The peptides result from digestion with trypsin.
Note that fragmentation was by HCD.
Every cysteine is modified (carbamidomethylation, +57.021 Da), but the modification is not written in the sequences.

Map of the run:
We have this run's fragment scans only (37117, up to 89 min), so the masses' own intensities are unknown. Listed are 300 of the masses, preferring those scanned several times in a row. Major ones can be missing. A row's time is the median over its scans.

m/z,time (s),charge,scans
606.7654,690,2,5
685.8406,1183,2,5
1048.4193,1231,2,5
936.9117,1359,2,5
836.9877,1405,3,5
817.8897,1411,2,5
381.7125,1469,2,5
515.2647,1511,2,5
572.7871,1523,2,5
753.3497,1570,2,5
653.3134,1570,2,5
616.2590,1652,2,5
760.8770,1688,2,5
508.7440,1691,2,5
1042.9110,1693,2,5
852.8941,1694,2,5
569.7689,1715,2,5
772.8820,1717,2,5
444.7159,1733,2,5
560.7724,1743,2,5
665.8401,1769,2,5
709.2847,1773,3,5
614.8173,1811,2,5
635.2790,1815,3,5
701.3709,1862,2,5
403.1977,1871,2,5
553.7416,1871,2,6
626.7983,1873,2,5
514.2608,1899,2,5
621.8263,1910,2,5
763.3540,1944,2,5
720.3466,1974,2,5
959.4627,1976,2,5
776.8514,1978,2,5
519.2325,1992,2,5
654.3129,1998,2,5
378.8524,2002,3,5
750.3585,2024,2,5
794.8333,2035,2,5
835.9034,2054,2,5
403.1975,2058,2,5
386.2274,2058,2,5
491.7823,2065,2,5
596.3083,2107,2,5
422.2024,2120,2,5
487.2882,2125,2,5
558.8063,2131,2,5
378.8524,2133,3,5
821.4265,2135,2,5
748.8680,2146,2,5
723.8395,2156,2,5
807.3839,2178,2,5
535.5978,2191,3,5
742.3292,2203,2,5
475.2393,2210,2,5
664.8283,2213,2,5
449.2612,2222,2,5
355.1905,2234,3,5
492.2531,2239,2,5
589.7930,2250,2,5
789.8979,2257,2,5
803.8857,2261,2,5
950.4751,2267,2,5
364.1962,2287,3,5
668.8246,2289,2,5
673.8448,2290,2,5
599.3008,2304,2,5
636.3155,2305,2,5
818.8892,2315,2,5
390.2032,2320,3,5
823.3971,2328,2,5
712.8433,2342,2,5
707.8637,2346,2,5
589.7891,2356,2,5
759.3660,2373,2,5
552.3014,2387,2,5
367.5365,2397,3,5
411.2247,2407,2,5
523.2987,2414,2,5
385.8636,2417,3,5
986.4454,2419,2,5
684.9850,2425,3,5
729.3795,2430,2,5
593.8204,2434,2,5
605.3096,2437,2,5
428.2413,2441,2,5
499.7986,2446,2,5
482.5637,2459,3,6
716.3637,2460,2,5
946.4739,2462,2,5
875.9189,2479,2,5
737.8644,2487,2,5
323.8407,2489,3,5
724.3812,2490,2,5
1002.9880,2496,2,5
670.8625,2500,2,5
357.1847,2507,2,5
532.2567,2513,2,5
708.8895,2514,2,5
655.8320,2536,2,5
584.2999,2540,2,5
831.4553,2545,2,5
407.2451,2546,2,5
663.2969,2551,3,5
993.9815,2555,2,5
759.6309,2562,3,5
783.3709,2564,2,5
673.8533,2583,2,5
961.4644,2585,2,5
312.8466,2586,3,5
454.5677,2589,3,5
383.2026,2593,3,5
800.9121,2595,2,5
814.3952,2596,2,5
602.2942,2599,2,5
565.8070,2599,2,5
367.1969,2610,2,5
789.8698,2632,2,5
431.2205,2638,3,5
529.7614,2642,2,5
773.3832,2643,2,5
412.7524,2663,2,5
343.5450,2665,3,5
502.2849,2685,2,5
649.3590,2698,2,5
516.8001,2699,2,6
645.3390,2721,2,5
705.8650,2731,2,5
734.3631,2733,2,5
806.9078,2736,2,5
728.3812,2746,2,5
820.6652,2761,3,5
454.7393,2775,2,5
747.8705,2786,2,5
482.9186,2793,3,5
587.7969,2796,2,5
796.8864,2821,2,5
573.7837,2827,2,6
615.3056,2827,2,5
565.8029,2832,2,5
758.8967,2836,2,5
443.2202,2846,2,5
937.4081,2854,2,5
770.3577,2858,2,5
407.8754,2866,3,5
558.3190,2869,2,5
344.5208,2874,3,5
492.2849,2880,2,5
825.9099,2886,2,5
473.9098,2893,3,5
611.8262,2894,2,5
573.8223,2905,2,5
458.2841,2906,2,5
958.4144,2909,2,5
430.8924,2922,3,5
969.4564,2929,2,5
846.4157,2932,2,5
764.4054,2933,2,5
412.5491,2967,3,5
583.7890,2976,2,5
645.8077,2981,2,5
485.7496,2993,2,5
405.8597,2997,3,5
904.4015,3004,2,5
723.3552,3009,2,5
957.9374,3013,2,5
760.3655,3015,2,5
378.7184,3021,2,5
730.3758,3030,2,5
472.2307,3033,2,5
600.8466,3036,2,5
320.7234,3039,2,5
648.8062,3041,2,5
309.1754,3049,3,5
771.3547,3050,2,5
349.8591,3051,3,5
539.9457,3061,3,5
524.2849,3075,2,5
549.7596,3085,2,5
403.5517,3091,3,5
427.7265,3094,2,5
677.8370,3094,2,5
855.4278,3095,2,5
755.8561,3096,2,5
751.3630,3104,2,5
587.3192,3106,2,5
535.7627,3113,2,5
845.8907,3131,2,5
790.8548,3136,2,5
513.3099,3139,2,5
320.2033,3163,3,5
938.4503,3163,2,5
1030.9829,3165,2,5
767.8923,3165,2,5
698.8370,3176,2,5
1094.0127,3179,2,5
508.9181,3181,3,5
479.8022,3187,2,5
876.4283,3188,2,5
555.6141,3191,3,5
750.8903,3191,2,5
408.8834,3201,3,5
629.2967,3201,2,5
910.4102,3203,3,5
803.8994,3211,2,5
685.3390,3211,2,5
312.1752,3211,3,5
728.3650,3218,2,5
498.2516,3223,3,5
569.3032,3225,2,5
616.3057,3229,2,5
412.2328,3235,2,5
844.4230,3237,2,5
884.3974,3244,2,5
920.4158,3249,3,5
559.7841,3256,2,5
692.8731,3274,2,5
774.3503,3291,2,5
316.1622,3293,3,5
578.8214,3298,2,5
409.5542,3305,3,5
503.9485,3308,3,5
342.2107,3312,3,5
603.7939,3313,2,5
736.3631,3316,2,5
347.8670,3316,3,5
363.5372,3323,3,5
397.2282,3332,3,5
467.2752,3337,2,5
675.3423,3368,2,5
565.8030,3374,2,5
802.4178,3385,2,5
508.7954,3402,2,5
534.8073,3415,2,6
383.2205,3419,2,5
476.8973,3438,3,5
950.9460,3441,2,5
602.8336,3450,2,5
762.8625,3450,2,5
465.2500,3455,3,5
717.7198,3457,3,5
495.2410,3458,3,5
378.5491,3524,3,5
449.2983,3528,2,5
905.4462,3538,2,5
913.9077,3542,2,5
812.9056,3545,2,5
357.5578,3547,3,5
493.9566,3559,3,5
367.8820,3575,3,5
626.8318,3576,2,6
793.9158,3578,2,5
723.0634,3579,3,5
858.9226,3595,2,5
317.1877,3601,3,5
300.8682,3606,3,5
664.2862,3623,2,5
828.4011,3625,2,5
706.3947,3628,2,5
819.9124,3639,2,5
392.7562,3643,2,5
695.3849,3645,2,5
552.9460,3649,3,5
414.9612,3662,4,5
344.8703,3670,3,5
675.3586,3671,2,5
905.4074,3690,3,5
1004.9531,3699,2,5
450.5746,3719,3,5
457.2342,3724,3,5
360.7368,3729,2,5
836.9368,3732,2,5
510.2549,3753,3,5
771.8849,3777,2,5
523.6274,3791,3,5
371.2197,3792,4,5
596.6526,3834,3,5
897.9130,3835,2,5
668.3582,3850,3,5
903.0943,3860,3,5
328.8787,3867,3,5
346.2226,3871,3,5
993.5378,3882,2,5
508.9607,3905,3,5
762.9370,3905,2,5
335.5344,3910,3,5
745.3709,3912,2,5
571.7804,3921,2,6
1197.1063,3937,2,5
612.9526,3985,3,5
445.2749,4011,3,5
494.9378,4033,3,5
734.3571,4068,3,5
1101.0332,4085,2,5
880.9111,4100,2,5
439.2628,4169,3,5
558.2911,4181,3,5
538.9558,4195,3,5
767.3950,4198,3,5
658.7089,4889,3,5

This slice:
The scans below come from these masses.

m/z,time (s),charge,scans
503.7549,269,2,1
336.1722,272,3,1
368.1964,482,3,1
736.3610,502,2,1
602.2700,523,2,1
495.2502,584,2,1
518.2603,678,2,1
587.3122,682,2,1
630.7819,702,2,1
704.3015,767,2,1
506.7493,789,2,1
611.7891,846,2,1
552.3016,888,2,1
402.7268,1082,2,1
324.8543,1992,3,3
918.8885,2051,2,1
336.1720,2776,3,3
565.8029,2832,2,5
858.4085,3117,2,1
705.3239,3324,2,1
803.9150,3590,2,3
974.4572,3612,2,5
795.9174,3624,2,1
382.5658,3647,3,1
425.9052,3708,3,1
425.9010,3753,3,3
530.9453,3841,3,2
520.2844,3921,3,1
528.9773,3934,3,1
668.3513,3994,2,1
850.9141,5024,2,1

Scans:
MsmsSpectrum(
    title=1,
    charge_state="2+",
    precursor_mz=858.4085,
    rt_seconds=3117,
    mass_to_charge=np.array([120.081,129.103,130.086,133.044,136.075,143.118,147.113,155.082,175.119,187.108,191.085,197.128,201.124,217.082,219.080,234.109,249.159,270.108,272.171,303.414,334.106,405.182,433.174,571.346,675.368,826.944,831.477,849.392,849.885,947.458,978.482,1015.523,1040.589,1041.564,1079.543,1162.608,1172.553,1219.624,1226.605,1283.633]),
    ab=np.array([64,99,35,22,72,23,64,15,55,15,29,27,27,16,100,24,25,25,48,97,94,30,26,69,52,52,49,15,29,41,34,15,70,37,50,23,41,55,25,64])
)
Candidate sequences:
  M[Oxidation]ADVGFTM[Oxidation]GVAGTDIAK (90%)
Matched peaks: b2 219.080 | y1-H2O 129.103 | b3 334.106 | y1 147.113 | y13 1283.633 | F immonium 120.081 | y7 675.368 | y11 1079.543 | y1-NH3 130.086 | y10 978.482 | a4 405.182 | parent-NH3^2+ 849.885 | a2 191.085 | y2-NH3 201.124 | b4 433.174 | y12 1226.605 | b3-CH4SO 270.108 | y12-CH4SO 1162.608 | internal TD 217.082 | b2-CH4SO 155.082 | parent-H2O^2+ 849.392

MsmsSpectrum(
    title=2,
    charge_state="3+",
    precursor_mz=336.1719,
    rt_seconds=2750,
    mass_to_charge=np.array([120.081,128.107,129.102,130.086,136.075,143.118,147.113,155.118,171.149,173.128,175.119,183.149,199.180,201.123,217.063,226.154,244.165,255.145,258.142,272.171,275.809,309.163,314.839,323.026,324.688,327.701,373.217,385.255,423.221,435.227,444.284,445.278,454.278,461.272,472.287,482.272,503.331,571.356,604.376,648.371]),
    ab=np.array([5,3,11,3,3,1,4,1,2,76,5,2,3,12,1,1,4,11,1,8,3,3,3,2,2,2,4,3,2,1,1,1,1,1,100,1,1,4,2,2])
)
Candidate sequences:
  M[Oxidation]NPPKFEK (90%)
Matched peaks: y1-H2O 129.102 | F immonium 120.081 | y1 147.113 | y6^2+ 373.217 | y1-NH3 130.086 | parent-CH4SO^3+ 314.839 | y3 423.221 | y5 648.371 | y5^2+ 324.688 | y2-H2O 258.142

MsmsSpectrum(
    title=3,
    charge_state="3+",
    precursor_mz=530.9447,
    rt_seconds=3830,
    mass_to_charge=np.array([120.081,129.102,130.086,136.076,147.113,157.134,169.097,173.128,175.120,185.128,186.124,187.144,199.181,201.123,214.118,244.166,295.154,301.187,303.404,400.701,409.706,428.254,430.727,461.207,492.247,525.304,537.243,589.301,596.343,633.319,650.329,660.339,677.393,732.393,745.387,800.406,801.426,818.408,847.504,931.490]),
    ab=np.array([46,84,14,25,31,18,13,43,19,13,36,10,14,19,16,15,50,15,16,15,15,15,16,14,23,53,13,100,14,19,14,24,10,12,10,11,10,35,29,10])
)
Candidate sequences:
  M[Oxidation]QKEITALAPPTM[Oxidation]K (90%)
Matched peaks: y5 589.301 | y1-H2O 129.102 | y5-CH4SO 525.304 | y5^2+ 295.154 | b7 818.408 | y1 147.113 | y6 660.339 | y4 492.247 | b7-H2O^2+ 400.701 | b7^2+ 409.706 | y1-NH3 130.086 | y6-CH4SO 596.343 | b8 931.490

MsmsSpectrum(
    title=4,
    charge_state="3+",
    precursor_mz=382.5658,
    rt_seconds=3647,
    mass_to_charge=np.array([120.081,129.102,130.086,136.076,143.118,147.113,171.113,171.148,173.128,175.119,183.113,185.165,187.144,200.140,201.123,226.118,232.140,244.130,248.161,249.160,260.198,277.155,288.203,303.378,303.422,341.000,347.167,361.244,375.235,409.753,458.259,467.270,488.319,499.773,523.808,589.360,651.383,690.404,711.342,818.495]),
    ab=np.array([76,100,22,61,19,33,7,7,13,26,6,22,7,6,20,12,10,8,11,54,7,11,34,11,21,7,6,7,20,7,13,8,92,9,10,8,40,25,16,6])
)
Candidate sequences:
  VLDKTLDITK (99%)
Matched peaks: y1-H2O 129.102 | y1 147.113 | y6 690.404 | a2 185.165 | y1-NH3 130.086 | y4-H2O 458.259 | y2 248.161 | y9^2+ 523.808 | y8^2+ 467.270 | y5 589.360 | y3 361.244 | y7^2+ 409.753 | y7 818.495

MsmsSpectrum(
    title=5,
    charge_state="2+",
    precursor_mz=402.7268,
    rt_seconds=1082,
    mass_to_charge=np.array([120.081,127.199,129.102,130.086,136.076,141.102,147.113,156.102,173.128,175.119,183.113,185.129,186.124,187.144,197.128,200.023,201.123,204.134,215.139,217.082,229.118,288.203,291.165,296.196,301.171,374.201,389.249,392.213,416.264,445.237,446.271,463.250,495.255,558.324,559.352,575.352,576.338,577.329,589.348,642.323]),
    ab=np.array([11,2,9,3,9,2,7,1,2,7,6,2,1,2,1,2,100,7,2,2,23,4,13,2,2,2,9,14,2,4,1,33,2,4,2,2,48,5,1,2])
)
Candidate sequences:
  DLLATSGK (98%)
Matched peaks: a2 201.123 | y6 576.338 | y5 463.250 | b2 229.118 | y4 392.213 | y3 291.165 | y1-H2O 129.102 | y2 204.134 | y1 147.113 | y6-H2O 558.324 | y5-H2O 445.237 | y1-NH3 130.086 | internal LA 185.129 | y4-H2O 374.201 | y2-H2O 186.124

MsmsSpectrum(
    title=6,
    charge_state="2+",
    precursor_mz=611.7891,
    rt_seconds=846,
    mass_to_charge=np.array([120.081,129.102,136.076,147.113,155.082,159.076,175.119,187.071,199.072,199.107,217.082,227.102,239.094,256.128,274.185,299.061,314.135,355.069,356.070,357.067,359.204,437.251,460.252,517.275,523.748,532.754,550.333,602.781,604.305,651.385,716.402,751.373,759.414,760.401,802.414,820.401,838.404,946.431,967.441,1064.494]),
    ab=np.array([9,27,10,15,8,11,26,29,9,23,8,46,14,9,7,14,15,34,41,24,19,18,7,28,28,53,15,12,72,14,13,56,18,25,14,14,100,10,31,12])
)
Candidate sequences:
  TGPESFSGTPSR (99%)
Matched peaks: y8 838.404 | y6 604.305 | y7 751.373 | y10^2+ 532.754 | internal PE 227.102 | y9 967.441 | y5 517.275 | y10-H2O^2+ 523.748 | y1 175.119 | internal TP 199.107 | y3 359.204 | internal PES 314.135 | y8-H2O 820.401 | y10 1064.494 | parent-H2O^2+ 602.781 | b2 159.076 | F immonium 120.081 | internal ES-H2O 199.072 | b3 256.128 | internal ES 217.082 | internal GP 155.082 | y4 460.252

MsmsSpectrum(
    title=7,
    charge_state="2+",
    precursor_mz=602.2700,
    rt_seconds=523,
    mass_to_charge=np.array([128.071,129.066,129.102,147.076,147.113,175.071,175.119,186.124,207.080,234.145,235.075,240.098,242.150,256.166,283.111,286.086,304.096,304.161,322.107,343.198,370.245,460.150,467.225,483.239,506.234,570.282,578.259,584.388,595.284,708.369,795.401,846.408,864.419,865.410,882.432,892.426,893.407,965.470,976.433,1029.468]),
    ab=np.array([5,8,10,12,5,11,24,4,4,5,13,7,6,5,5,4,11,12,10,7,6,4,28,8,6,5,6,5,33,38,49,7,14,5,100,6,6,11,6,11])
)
Candidate sequences:
  SSM[Oxidation]SSLQYER (99%)
Matched peaks: y7 882.432 | y6 795.401 | y5 708.369 | y4 595.284 | y3 467.225 | y1 175.119 | y7-H2O 864.419 | internal SM[Oxidation] 235.075 | a2 147.076 | y2 304.161 | b2 175.071 | y8-CH4SO 965.470 | y8 1029.468 | b3-H2O 304.096 | b3 322.107 | y8-H2O^2+ 506.234 | internal LQ 242.150 | y4-NH3 578.259 | y7-NH3 865.410 | internal SM[Oxidation]-CO 207.080

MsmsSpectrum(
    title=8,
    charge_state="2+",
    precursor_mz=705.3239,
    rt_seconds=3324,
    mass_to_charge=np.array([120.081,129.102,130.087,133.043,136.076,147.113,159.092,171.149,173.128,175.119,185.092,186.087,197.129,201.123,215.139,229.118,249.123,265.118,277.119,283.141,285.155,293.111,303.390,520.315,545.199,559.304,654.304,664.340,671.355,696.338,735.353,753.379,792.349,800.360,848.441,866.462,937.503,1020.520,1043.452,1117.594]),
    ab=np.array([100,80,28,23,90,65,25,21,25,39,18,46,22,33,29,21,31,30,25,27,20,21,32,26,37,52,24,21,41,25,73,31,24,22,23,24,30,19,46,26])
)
Candidate sequences:
  QGFNDLPICM[Oxidation]AK (60%)
Matched peaks: F immonium 120.081 | y1-H2O 129.102 | y6 735.353 | y1 147.113 | b2 186.087 | y6-CH4SO 671.355 | b5-NH3 545.199 | y2-NH3 201.123 | y1-NH3 130.087 | parent-H2O^2+ 696.338 | C(cam) immonium 133.043 | y7 848.441

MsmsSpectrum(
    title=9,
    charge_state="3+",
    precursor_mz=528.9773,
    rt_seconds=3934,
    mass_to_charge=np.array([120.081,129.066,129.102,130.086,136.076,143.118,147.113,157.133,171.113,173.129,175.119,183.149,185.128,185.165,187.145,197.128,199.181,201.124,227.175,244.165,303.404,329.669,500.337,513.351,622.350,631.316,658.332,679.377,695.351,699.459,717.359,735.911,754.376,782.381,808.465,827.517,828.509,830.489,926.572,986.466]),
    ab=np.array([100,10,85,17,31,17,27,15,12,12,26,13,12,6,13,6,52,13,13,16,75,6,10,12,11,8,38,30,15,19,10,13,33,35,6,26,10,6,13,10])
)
Candidate sequences:
  IINSTEVQSVLRPK with an M+1 precursor (99%)
Matched peaks: y1-H2O 129.102 | a2 199.181 | b6 658.332 | y12^2+ 679.377 | y1 147.113 | y7 827.517 | y6 699.459 | y1-NH3 130.086 | y2 244.165 | b2 227.175 | y8 926.572 | y13^2+ 735.911 | y4 513.351 | y11^2+ 622.350

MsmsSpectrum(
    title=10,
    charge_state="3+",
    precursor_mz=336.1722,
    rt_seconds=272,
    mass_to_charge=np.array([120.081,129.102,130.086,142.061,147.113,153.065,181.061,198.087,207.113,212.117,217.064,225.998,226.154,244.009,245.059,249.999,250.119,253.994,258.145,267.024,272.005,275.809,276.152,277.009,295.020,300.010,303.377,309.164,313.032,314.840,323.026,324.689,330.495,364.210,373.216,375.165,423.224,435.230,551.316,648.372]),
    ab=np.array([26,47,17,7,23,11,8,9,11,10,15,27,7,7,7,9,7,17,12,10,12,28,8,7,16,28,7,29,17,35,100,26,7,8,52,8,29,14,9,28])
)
Same precursor as scan 2, but 41 min earlier. Recurring here: scan 2's y1, y3, y5, y5^2+ and y6^2+.
Candidate sequences:
  M[Oxidation]NPPKFEK (99%)
Matched peaks: y6^2+ 373.216 | y1-H2O 129.102 | parent-CH4SO^3+ 314.840 | y3 423.224 | y5 648.372 | F immonium 120.081 | y5^2+ 324.689 | y1 147.113 | y1-NH3 130.086 | y2-H2O 258.145 | y3^2+ 212.117 | b2-CH4SO 198.087 | y4 551.316 | y2 276.152 | y6-H2O^2+ 364.210 | parent-NH3^3+ 330.495 | b2-NH3 245.059

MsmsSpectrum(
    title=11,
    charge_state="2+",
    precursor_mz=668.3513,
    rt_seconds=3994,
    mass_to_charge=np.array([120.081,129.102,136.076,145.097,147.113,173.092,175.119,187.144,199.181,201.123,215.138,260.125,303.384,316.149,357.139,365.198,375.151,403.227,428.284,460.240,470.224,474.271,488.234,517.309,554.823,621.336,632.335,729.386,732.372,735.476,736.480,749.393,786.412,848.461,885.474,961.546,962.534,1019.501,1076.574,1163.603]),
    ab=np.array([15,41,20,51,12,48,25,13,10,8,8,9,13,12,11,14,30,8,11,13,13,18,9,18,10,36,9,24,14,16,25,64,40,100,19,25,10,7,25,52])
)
Candidate sequences:
  TASDIVQFALDR (99%)
Matched peaks: y7 848.461 | y6 749.393 | y10 1163.603 | a2 145.097 | b2 173.092 | y5 621.336 | b4 375.151 | y9 1076.574 | y1 175.119 | y8 961.546 | y4 474.271 | F immonium 120.081 | y6-NH3 732.372 | b5-H2O 470.224 | a5 460.240 | internal SDI 316.149 | b4-H2O 357.139 | b5 488.234 | b3 260.125 | y3 403.227

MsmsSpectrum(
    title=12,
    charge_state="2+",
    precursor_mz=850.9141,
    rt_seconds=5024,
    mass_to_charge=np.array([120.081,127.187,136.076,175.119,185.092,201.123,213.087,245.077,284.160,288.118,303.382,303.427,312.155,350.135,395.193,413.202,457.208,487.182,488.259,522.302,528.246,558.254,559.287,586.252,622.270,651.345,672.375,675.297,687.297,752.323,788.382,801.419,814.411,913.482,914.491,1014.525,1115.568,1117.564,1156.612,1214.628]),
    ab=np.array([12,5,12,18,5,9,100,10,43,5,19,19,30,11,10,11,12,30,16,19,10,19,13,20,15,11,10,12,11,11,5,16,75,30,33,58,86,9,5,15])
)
Candidate sequences:
  [Gln->pyro-Glu]-QYPDVTTVYESFLR (99%)
Matched peaks: internal PD 213.087 | y9 1115.568 | y6 814.411 | y8 1014.525 | y7 isotope 914.491 | b4 487.182 | y7 913.482 | internal PDV 312.155 | b5 586.252 | y4 522.302 | a5 558.254 | y1 175.119 | y10 1214.628 | F immonium 120.081 | Y immonium 136.076 | y5 651.345 | b6 687.297 | internal PDVT 413.202 | internal VT 201.123 | internal PD-CO 185.092

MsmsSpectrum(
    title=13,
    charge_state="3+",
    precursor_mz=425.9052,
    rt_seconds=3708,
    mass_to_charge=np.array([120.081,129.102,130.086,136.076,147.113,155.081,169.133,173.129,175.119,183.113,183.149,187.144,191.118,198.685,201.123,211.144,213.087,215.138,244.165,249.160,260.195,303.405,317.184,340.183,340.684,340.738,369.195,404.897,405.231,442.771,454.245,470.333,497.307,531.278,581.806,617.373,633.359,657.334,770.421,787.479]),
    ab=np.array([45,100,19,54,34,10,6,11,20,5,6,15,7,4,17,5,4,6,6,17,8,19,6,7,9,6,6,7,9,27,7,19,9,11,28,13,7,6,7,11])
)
Candidate sequences:
  LTGPHLCPGPVK (90%)
Matched peaks: y1-H2O 129.102 | y1 147.113 | y11^2+ 581.806 | y1-NH3 130.086 | y5^2+ 249.160 | a2 187.144 | y10^2+ 531.278 | y5 497.307 | y7 770.421 | y8^2+ 454.245 | y6 657.334 | b2 215.138 | a3 244.165

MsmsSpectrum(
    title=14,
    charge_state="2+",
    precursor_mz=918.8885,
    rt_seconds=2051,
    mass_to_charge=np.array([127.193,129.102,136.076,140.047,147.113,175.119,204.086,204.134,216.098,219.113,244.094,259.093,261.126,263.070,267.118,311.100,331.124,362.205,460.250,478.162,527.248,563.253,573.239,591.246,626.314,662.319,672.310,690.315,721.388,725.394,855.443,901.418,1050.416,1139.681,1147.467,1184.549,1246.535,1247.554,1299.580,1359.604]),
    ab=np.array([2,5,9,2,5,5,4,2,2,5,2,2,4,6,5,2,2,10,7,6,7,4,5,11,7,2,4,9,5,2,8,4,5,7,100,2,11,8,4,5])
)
Candidate sequences:
  M[Oxidation]DSGALVPGCEEDTSPR (90%)
Matched peaks: y10 1147.467 | y11 1246.535 | b6 591.246 | b7 690.315 | y4 460.250 | b6-CH4SO 527.248 | b7-CH4SO 626.314 | b2 263.070 | b5 478.162 | y12 1359.604 | y1 175.119 | y9 1050.416 | b6-H2O 573.239 | a6 563.253 | b7-H2O 672.310 | a7 662.319 | internal DSGA 331.124 | internal EE 259.093 | internal SGA 216.098

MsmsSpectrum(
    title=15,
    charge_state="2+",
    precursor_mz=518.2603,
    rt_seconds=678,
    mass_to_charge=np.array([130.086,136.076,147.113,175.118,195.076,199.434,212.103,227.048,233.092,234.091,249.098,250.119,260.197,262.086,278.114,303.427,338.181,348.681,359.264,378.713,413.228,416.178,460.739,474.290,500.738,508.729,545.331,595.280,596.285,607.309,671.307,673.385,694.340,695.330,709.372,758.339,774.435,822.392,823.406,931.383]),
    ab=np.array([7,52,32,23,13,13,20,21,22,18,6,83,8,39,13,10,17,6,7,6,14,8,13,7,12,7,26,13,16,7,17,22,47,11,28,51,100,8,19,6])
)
Candidate sequences:
  TCTQADVLK (99%)
Matched peaks: y7 774.435 | b2 262.086 | y1 147.113 | y5 545.331 | y6 673.385 | a2 234.091 | y2 260.197 | internal TQAD 416.178 | y1-NH3 130.086 | y4 474.290 | y3 359.264 | y7-H2O^2+ 378.713

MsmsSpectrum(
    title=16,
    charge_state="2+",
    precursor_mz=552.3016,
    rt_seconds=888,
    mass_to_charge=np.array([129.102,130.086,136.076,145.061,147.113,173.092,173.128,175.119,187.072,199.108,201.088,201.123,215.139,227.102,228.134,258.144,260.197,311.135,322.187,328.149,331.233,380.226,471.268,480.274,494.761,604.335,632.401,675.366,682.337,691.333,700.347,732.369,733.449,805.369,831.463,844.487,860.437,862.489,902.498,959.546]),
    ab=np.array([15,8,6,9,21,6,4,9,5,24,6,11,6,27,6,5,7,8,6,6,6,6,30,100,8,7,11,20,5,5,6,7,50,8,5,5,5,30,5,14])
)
Candidate sequences:
  GSPETTTVAIK (99%)
Matched peaks: y9^2+ 480.274 | y7 733.449 | y8 862.489 | y9-H2O^2+ 471.268 | internal PE 227.102 | internal PE-CO 199.108 | y1 147.113 | y1-H2O 129.102 | y9 959.546 | internal TV 201.123 | y6 632.401 | b2 145.061 | y1-NH3 130.086 | y2 260.197 | internal PET 328.149 | y3 331.233 | internal TV-CO 173.128

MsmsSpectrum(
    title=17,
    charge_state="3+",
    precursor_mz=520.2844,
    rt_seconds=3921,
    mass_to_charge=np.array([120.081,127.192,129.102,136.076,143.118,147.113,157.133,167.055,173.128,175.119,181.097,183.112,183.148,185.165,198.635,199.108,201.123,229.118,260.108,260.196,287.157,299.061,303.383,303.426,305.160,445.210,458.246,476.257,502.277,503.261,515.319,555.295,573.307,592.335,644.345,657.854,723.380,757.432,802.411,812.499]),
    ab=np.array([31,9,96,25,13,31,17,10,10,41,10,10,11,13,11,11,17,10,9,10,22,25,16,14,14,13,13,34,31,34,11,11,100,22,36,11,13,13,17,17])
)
Candidate sequences:
  MQKEITALAPPTMK (90%)
Matched peaks: y5 573.307 | y1-H2O 129.102 | y6 644.345 | y4 476.257 | y1 147.113 | y5^2+ 287.157 | b7 802.411 | b8^2+ 458.246 | y7 757.432 | y5-H2O 555.295 | y3-H2O^2+ 181.097 | b2 260.108

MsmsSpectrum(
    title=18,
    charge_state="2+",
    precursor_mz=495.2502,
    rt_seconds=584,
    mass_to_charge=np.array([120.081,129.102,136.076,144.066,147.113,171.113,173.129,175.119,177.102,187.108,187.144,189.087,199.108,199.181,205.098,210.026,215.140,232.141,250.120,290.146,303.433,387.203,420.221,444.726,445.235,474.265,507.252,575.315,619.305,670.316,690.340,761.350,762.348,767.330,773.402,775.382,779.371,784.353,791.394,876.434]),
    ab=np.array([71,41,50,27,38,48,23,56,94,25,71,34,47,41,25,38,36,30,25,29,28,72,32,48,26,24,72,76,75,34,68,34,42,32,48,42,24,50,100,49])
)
Candidate sequences:
  TPTASIEDR (95%)
Matched peaks: y7 791.394 | y5 619.305 | y6 690.340 | y1 175.119 | a2 171.113 | y8^2+ 444.726 | b2 199.108 | y2 290.146

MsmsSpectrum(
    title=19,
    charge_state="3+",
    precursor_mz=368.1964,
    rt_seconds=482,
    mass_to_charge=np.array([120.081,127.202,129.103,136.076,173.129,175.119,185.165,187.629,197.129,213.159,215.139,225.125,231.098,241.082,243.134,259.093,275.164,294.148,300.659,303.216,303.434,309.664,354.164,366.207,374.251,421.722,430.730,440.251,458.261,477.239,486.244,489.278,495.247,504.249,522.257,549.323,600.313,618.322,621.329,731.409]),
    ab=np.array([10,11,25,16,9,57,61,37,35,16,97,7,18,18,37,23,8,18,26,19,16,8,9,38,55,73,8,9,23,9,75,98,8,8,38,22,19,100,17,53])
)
Candidate sequences:
  LEELEDAKR (99%)
Matched peaks: y5 618.322 | y4 489.278 | a2 215.139 | y8-H2O^2+ 486.244 | y7-H2O^2+ 421.722 | y1 175.119 | y3 374.251 | y6 731.409 | y6^2+ 366.207 | b2 243.134 | y3^2+ 187.629 | y5-H2O^2+ 300.659 | internal EE 259.093 | y2 303.216 | y5-H2O 600.313 | internal EE-CO 231.098 | internal EE-H2O 241.082 | b3-H2O 354.164 | y8^2+ 495.247 | y7^2+ 430.730 | y5^2+ 309.664 | b2-H2O 225.125

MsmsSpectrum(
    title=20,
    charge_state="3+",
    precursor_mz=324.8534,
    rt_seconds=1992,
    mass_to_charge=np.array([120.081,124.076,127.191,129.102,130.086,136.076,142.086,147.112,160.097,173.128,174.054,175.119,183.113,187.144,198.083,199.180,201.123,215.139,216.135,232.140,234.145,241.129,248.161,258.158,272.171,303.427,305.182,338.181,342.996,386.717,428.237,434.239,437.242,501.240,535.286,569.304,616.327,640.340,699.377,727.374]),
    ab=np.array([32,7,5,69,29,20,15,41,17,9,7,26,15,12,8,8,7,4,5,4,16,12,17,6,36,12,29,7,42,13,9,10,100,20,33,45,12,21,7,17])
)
Candidate sequences:
  VTRPVDASK (98%)
Matched peaks: y8^2+ 437.242 | y1-H2O 129.102 | y1 147.112 | y1-NH3 130.086 | y3 305.182 | y2 234.145 | b2-H2O 183.113 | y7^2+ 386.717 | y6 616.327 | a2 173.128 | y8-H2O^2+ 428.237 | b2 201.123 | y2-H2O 216.135

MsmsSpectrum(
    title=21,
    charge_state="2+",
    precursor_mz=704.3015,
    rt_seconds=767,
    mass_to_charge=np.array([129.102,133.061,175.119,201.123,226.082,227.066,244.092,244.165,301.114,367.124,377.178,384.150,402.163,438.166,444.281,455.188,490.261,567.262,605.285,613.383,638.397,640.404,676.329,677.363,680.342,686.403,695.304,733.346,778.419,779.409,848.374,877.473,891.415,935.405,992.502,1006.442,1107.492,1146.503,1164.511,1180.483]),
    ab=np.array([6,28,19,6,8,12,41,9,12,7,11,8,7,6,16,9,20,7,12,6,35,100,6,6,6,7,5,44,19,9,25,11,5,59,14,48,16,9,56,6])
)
Candidate sequences:
  DQGTASDGADLSDR (99%)
Matched peaks: y9 935.405 | y12 1164.511 | y10 1006.442 | y7 733.346 | b2 244.092 | y8 848.374 | y4 490.261 | y1 175.119 | y11 1107.492 | b3 301.114 | b2-NH3 227.066 | y5 605.285 | y3 377.178 | b5-H2O 455.188 | y12-H2O 1146.503 | b4-H2O 384.150 | b2-H2O 226.082 | b4 402.163 | internal LS 201.123 | y6 676.329

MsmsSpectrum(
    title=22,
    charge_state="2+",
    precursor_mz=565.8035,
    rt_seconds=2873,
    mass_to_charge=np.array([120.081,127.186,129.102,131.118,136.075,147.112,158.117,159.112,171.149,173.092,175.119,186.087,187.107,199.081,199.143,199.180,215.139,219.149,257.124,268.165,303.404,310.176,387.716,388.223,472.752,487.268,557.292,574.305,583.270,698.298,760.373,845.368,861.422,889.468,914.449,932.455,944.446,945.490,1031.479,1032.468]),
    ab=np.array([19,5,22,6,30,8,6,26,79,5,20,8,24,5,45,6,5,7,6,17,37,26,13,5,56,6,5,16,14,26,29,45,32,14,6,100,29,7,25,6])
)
Candidate sequences:
  VVATGEWNVR (99%)
Matched peaks: y8 932.455 | a2 171.149 | b2 199.143 | y7 861.422 | y6 760.373 | y1 175.119 | y4 574.305 | y8-H2O 914.449 | b6 557.292

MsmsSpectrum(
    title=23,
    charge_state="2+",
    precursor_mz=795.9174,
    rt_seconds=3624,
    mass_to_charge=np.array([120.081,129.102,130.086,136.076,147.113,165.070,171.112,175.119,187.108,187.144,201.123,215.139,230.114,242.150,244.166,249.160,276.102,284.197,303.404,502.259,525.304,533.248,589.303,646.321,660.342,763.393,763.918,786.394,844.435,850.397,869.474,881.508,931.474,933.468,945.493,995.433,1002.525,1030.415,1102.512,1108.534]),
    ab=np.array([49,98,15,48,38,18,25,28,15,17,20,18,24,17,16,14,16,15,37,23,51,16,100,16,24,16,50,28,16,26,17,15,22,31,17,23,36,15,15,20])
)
The same neutral mass as scan 3, at another charge, but 3 min earlier. Recurring here: that scan's b8, y1, y5 and y6.
Candidate sequences:
  M[Oxidation]QKEITALAPPTM[Oxidation]K (90%)
Matched peaks: y5 589.303 | y1-H2O 129.102 | y5-CH4SO 525.304 | parent-CH4SO^2+ 763.918 | y1 147.113 | b9 1002.525 | y6 660.342 | b8 931.474 | y9 945.493 | b2 276.102 | b5 646.321 | b4 533.248 | y1-NH3 130.086 | y9-CH4SO 881.508

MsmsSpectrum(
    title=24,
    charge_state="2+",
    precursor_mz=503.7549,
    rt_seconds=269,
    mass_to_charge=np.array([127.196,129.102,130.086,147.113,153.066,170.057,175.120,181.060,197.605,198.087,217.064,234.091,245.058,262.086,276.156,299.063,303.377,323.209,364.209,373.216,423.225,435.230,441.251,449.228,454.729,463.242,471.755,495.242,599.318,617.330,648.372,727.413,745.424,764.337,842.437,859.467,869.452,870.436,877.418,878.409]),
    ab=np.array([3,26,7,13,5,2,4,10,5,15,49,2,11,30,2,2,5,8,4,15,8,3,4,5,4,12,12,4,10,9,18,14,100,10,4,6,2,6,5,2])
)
Same neutral mass as scan 10, in a different charge state and at about the same time. The peaks in common include that scan's y1, y2, y3, y5 and y6^2+.
Candidate sequences:
  M[Oxidation]NPPKFEK (99%)
Matched peaks: y6 745.424 | b2 262.086 | y1-H2O 129.102 | y5 648.372 | y6^2+ 373.216 | b2-CH4SO 198.087 | y6-H2O 727.413 | y1 147.113 | parent-CH4SO^2+ 471.755 | b2-NH3 245.058 | internal PPKFE 599.318 | internal PPK 323.209 | y3 423.225 | y1-NH3 130.086 | y7 859.467 | parent-NH3^2+ 495.242 | y6-H2O^2+ 364.209 | y7-NH3 842.437 | y2 276.156 | a2 234.091

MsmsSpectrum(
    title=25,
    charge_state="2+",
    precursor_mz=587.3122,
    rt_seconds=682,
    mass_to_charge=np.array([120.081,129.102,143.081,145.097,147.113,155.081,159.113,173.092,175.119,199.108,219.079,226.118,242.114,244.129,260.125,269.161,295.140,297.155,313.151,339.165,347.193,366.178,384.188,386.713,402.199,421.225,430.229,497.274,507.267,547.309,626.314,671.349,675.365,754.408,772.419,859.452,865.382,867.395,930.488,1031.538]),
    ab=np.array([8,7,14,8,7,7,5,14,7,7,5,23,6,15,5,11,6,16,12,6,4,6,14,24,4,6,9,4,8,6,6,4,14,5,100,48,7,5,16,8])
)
Candidate sequences:
  AATASPGASLAEK (99%)
Matched peaks: y8 772.419 | y9 859.452 | y8^2+ 386.713 | b3-H2O 226.118 | b4-H2O 297.155 | y10 930.488 | b3 244.129 | internal AT 173.092 | y7 675.365 | b2 143.081 | b5-H2O 384.188 | internal ASPG 313.151 | y9^2+ 430.229 | y11 1031.538 | internal AT-CO 145.097 | y11-H2O^2+ 507.267 | internal PG 155.081 | y1 147.113 | y1-H2O 129.102 | y5 547.309 | y9-H2O^2+ 421.225 | internal SPG 242.114 | y8-H2O 754.408 | internal TAS 260.125 | y3 347.193 | internal PGASLA 497.274 | b5 402.199

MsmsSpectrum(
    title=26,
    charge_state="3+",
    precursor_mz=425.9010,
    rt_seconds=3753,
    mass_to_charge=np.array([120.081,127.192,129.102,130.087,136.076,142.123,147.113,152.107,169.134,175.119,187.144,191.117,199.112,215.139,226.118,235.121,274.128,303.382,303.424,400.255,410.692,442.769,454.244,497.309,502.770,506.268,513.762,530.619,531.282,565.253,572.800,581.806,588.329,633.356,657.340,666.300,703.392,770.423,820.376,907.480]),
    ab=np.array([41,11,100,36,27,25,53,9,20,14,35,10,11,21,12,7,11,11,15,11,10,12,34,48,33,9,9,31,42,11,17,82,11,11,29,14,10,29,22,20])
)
Same precursor as scan 13. The peaks in common include scan 13's b2, y1, y5, y6, y7, y8^2+, y10^2+ and y11^2+.
Candidate sequences:
  LTGPHLCPGPVK (99%)
Matched peaks: y1-H2O 129.102 | y11^2+ 581.806 | y1 147.113 | y5 497.309 | y10^2+ 531.282 | y1-NH3 130.087 | a2 187.144 | y8^2+ 454.244 | y9^2+ 502.770 | y7 770.423 | y6 657.340 | b2 215.139 | y8 907.480 | y11-H2O^2+ 572.800 | y4 400.255 | b5 506.268 | internal PH 235.121

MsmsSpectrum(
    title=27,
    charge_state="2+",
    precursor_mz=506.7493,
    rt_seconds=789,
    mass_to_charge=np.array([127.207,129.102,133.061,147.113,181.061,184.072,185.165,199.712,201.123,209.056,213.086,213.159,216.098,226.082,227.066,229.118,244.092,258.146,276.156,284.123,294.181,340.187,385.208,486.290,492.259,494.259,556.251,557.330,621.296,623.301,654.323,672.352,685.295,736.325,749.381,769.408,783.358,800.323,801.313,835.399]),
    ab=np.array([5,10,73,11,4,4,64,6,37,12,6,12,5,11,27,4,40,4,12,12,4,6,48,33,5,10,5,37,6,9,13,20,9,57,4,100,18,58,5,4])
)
Candidate sequences:
  DQPDAPIEK (95%)
Matched peaks: y7 769.408 | y7^2+ 385.208 | b2 244.092 | y5 557.330 | y4 486.290 | b2-NH3 227.066 | y6 672.352 | internal PDA 284.123 | y2 276.156 | y1 147.113 | b2-H2O 226.082 | internal PDAPI 494.259 | y1-H2O 129.102 | internal PDAPIE 623.301 | internal PD 213.086 | internal PIE 340.187 | a2 216.098 | y2-H2O 258.146

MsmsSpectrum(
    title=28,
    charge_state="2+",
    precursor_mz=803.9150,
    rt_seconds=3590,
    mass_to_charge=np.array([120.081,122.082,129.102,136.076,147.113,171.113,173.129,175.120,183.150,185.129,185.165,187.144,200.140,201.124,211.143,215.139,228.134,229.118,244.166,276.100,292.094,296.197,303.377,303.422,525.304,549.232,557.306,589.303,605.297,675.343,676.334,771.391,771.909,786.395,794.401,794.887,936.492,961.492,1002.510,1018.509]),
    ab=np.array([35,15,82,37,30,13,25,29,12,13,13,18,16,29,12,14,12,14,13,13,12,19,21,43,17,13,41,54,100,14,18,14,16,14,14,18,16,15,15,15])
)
Candidate sequences:
  M[Oxidation]QKEITALAPPTM[Dioxidation]K (35%)
Matched peaks: y5 605.297 | y1-H2O 129.102 | y1 147.113 | y6 676.334 | parent-CH4SO^2+ 771.909 | b9 1002.510 | y9 961.492 | b2 276.100

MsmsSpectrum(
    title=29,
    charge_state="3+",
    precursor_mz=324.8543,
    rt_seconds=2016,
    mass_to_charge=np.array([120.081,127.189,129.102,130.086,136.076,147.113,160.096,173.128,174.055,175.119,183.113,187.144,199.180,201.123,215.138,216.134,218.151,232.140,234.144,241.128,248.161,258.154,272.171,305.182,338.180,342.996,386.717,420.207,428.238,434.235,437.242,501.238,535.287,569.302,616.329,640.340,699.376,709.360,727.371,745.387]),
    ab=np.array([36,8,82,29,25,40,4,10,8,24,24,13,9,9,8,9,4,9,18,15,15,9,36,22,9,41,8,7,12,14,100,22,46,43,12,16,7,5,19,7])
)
Same precursor as scan 20 and at about the same time. Recurring here: that scan's b2, y1, y2, y3, y6, y7^2+ and y8^2+.
Candidate sequences:
  VTRPVDASK (99%)
Matched peaks: y8^2+ 437.242 | y1-H2O 129.102 | y1 147.113 | y1-NH3 130.086 | b2-H2O 183.113 | y3 305.182 | y2 234.144 | y6 616.329 | y8-H2O^2+ 428.238 | a2 173.128 | y2-H2O 216.134 | b2 201.123 | y7^2+ 386.717 | y4 420.207

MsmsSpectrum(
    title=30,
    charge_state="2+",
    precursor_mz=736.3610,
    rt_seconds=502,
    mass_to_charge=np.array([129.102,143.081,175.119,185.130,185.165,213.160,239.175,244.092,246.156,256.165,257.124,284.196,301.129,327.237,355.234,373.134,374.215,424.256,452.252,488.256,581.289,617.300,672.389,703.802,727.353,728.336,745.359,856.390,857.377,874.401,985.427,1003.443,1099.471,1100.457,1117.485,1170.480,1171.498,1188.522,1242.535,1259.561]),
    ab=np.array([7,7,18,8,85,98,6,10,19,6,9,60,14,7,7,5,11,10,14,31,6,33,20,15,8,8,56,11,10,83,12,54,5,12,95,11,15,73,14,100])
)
Candidate sequences:
  VLAANEEQENQAR (99%)
Matched peaks: y11 1259.561 | b2 213.160 | y9 1117.485 | a2 185.165 | y7 874.401 | y10 1188.522 | b3 284.196 | y6 745.359 | y8 1003.443 | y5 617.300 | y4 488.256 | y2 246.156 | y1 175.119 | y10-NH3 1171.498 | y11-NH3 1242.535 | b5-NH3 452.252 | y8-H2O 985.427 | y9-NH3 1100.457 | y7-H2O 856.390 | y3 374.215 | internal NE 244.092 | y7-NH3 857.377 | internal AAN 257.124 | internal LA 185.130 | y6-NH3 728.336 | internal AA 143.081 | a4 327.237 | b4 355.234 | internal LAA 256.165 | b6-NH3 581.289 | internal NEE 373.134 | y9-H2O 1099.471

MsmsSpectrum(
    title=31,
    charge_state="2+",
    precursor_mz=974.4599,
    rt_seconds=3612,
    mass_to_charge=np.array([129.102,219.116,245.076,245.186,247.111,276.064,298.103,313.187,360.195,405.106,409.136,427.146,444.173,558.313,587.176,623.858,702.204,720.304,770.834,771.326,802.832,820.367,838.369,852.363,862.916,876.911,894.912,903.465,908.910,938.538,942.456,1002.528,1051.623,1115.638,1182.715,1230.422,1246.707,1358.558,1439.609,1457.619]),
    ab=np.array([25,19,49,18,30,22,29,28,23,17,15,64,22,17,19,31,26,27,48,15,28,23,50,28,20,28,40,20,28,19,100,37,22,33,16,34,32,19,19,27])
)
Candidate sequences: no confident match

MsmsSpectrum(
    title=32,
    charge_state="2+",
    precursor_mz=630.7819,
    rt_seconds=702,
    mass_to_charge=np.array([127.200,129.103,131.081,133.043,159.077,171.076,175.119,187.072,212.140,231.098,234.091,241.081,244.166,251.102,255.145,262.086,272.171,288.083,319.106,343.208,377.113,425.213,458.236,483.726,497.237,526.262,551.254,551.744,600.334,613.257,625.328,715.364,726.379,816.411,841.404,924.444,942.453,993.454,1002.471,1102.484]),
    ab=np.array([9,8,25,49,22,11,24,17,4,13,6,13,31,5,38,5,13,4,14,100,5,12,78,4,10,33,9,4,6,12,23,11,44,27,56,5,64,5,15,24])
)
Candidate sequences:
  SACTDTVTSYR (99%)
Matched peaks: y8 942.453 | y7 841.404 | C(cam) immonium 133.043 | y6 726.379 | y4 526.262 | a2 131.081 | y9 1102.484 | y1 175.119 | y5 625.328 | b2 159.077 | b3 319.106 | y3 425.213 | internal CT-CO 234.091 | internal SY 251.102 | internal CT 262.086 | internal CTD 377.113 | y8-H2O 924.444 | y9^2+ 551.744

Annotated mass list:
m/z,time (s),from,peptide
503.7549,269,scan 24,M[Oxidation]NPPKFEK
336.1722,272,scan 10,M[Oxidation]NPPKFEK
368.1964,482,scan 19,LEELEDAKR
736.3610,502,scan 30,VLAANEEQENQAR
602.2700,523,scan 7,SSM[Oxidation]SSLQYER
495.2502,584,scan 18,TPTASIEDR
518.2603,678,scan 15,TCTQADVLK
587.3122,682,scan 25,AATASPGASLAEK
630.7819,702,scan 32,SACTDTVTSYR
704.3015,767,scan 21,DQGTASDGADLSDR
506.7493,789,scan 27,DQPDAPIEK
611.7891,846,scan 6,TGPESFSGTPSR
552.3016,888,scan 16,GSPETTTVAIK
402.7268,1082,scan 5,DLLATSGK
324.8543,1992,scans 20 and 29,VTRPVDASK
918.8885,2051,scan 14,M[Oxidation]DSGALVPGCEEDTSPR
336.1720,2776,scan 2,M[Oxidation]NPPKFEK
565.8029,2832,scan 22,VVATGEWNVR
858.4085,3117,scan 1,M[Oxidation]ADVGFTM[Oxidation]GVAGTDIAK
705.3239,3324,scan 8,QGFNDLPICM[Oxidation]AK (uncertain)
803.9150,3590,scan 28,M[Oxidation]QKEITALAPPTM[Dioxidation]K (only a guess)
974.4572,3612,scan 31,not assigned
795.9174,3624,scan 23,M[Oxidation]QKEITALAPPTM[Oxidation]K
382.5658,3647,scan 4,VLDKTLDITK
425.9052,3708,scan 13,LTGPHLCPGPVK
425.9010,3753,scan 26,LTGPHLCPGPVK
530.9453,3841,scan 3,M[Oxidation]QKEITALAPPTM[Oxidation]K
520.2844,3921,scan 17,MQKEITALAPPTMK
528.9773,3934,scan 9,IINSTEVQSVLRPK with an M+1 precursor
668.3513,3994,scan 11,TASDIVQFALDR
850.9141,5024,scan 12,[Gln->pyro-Glu]-QYPDVTTVYESFLR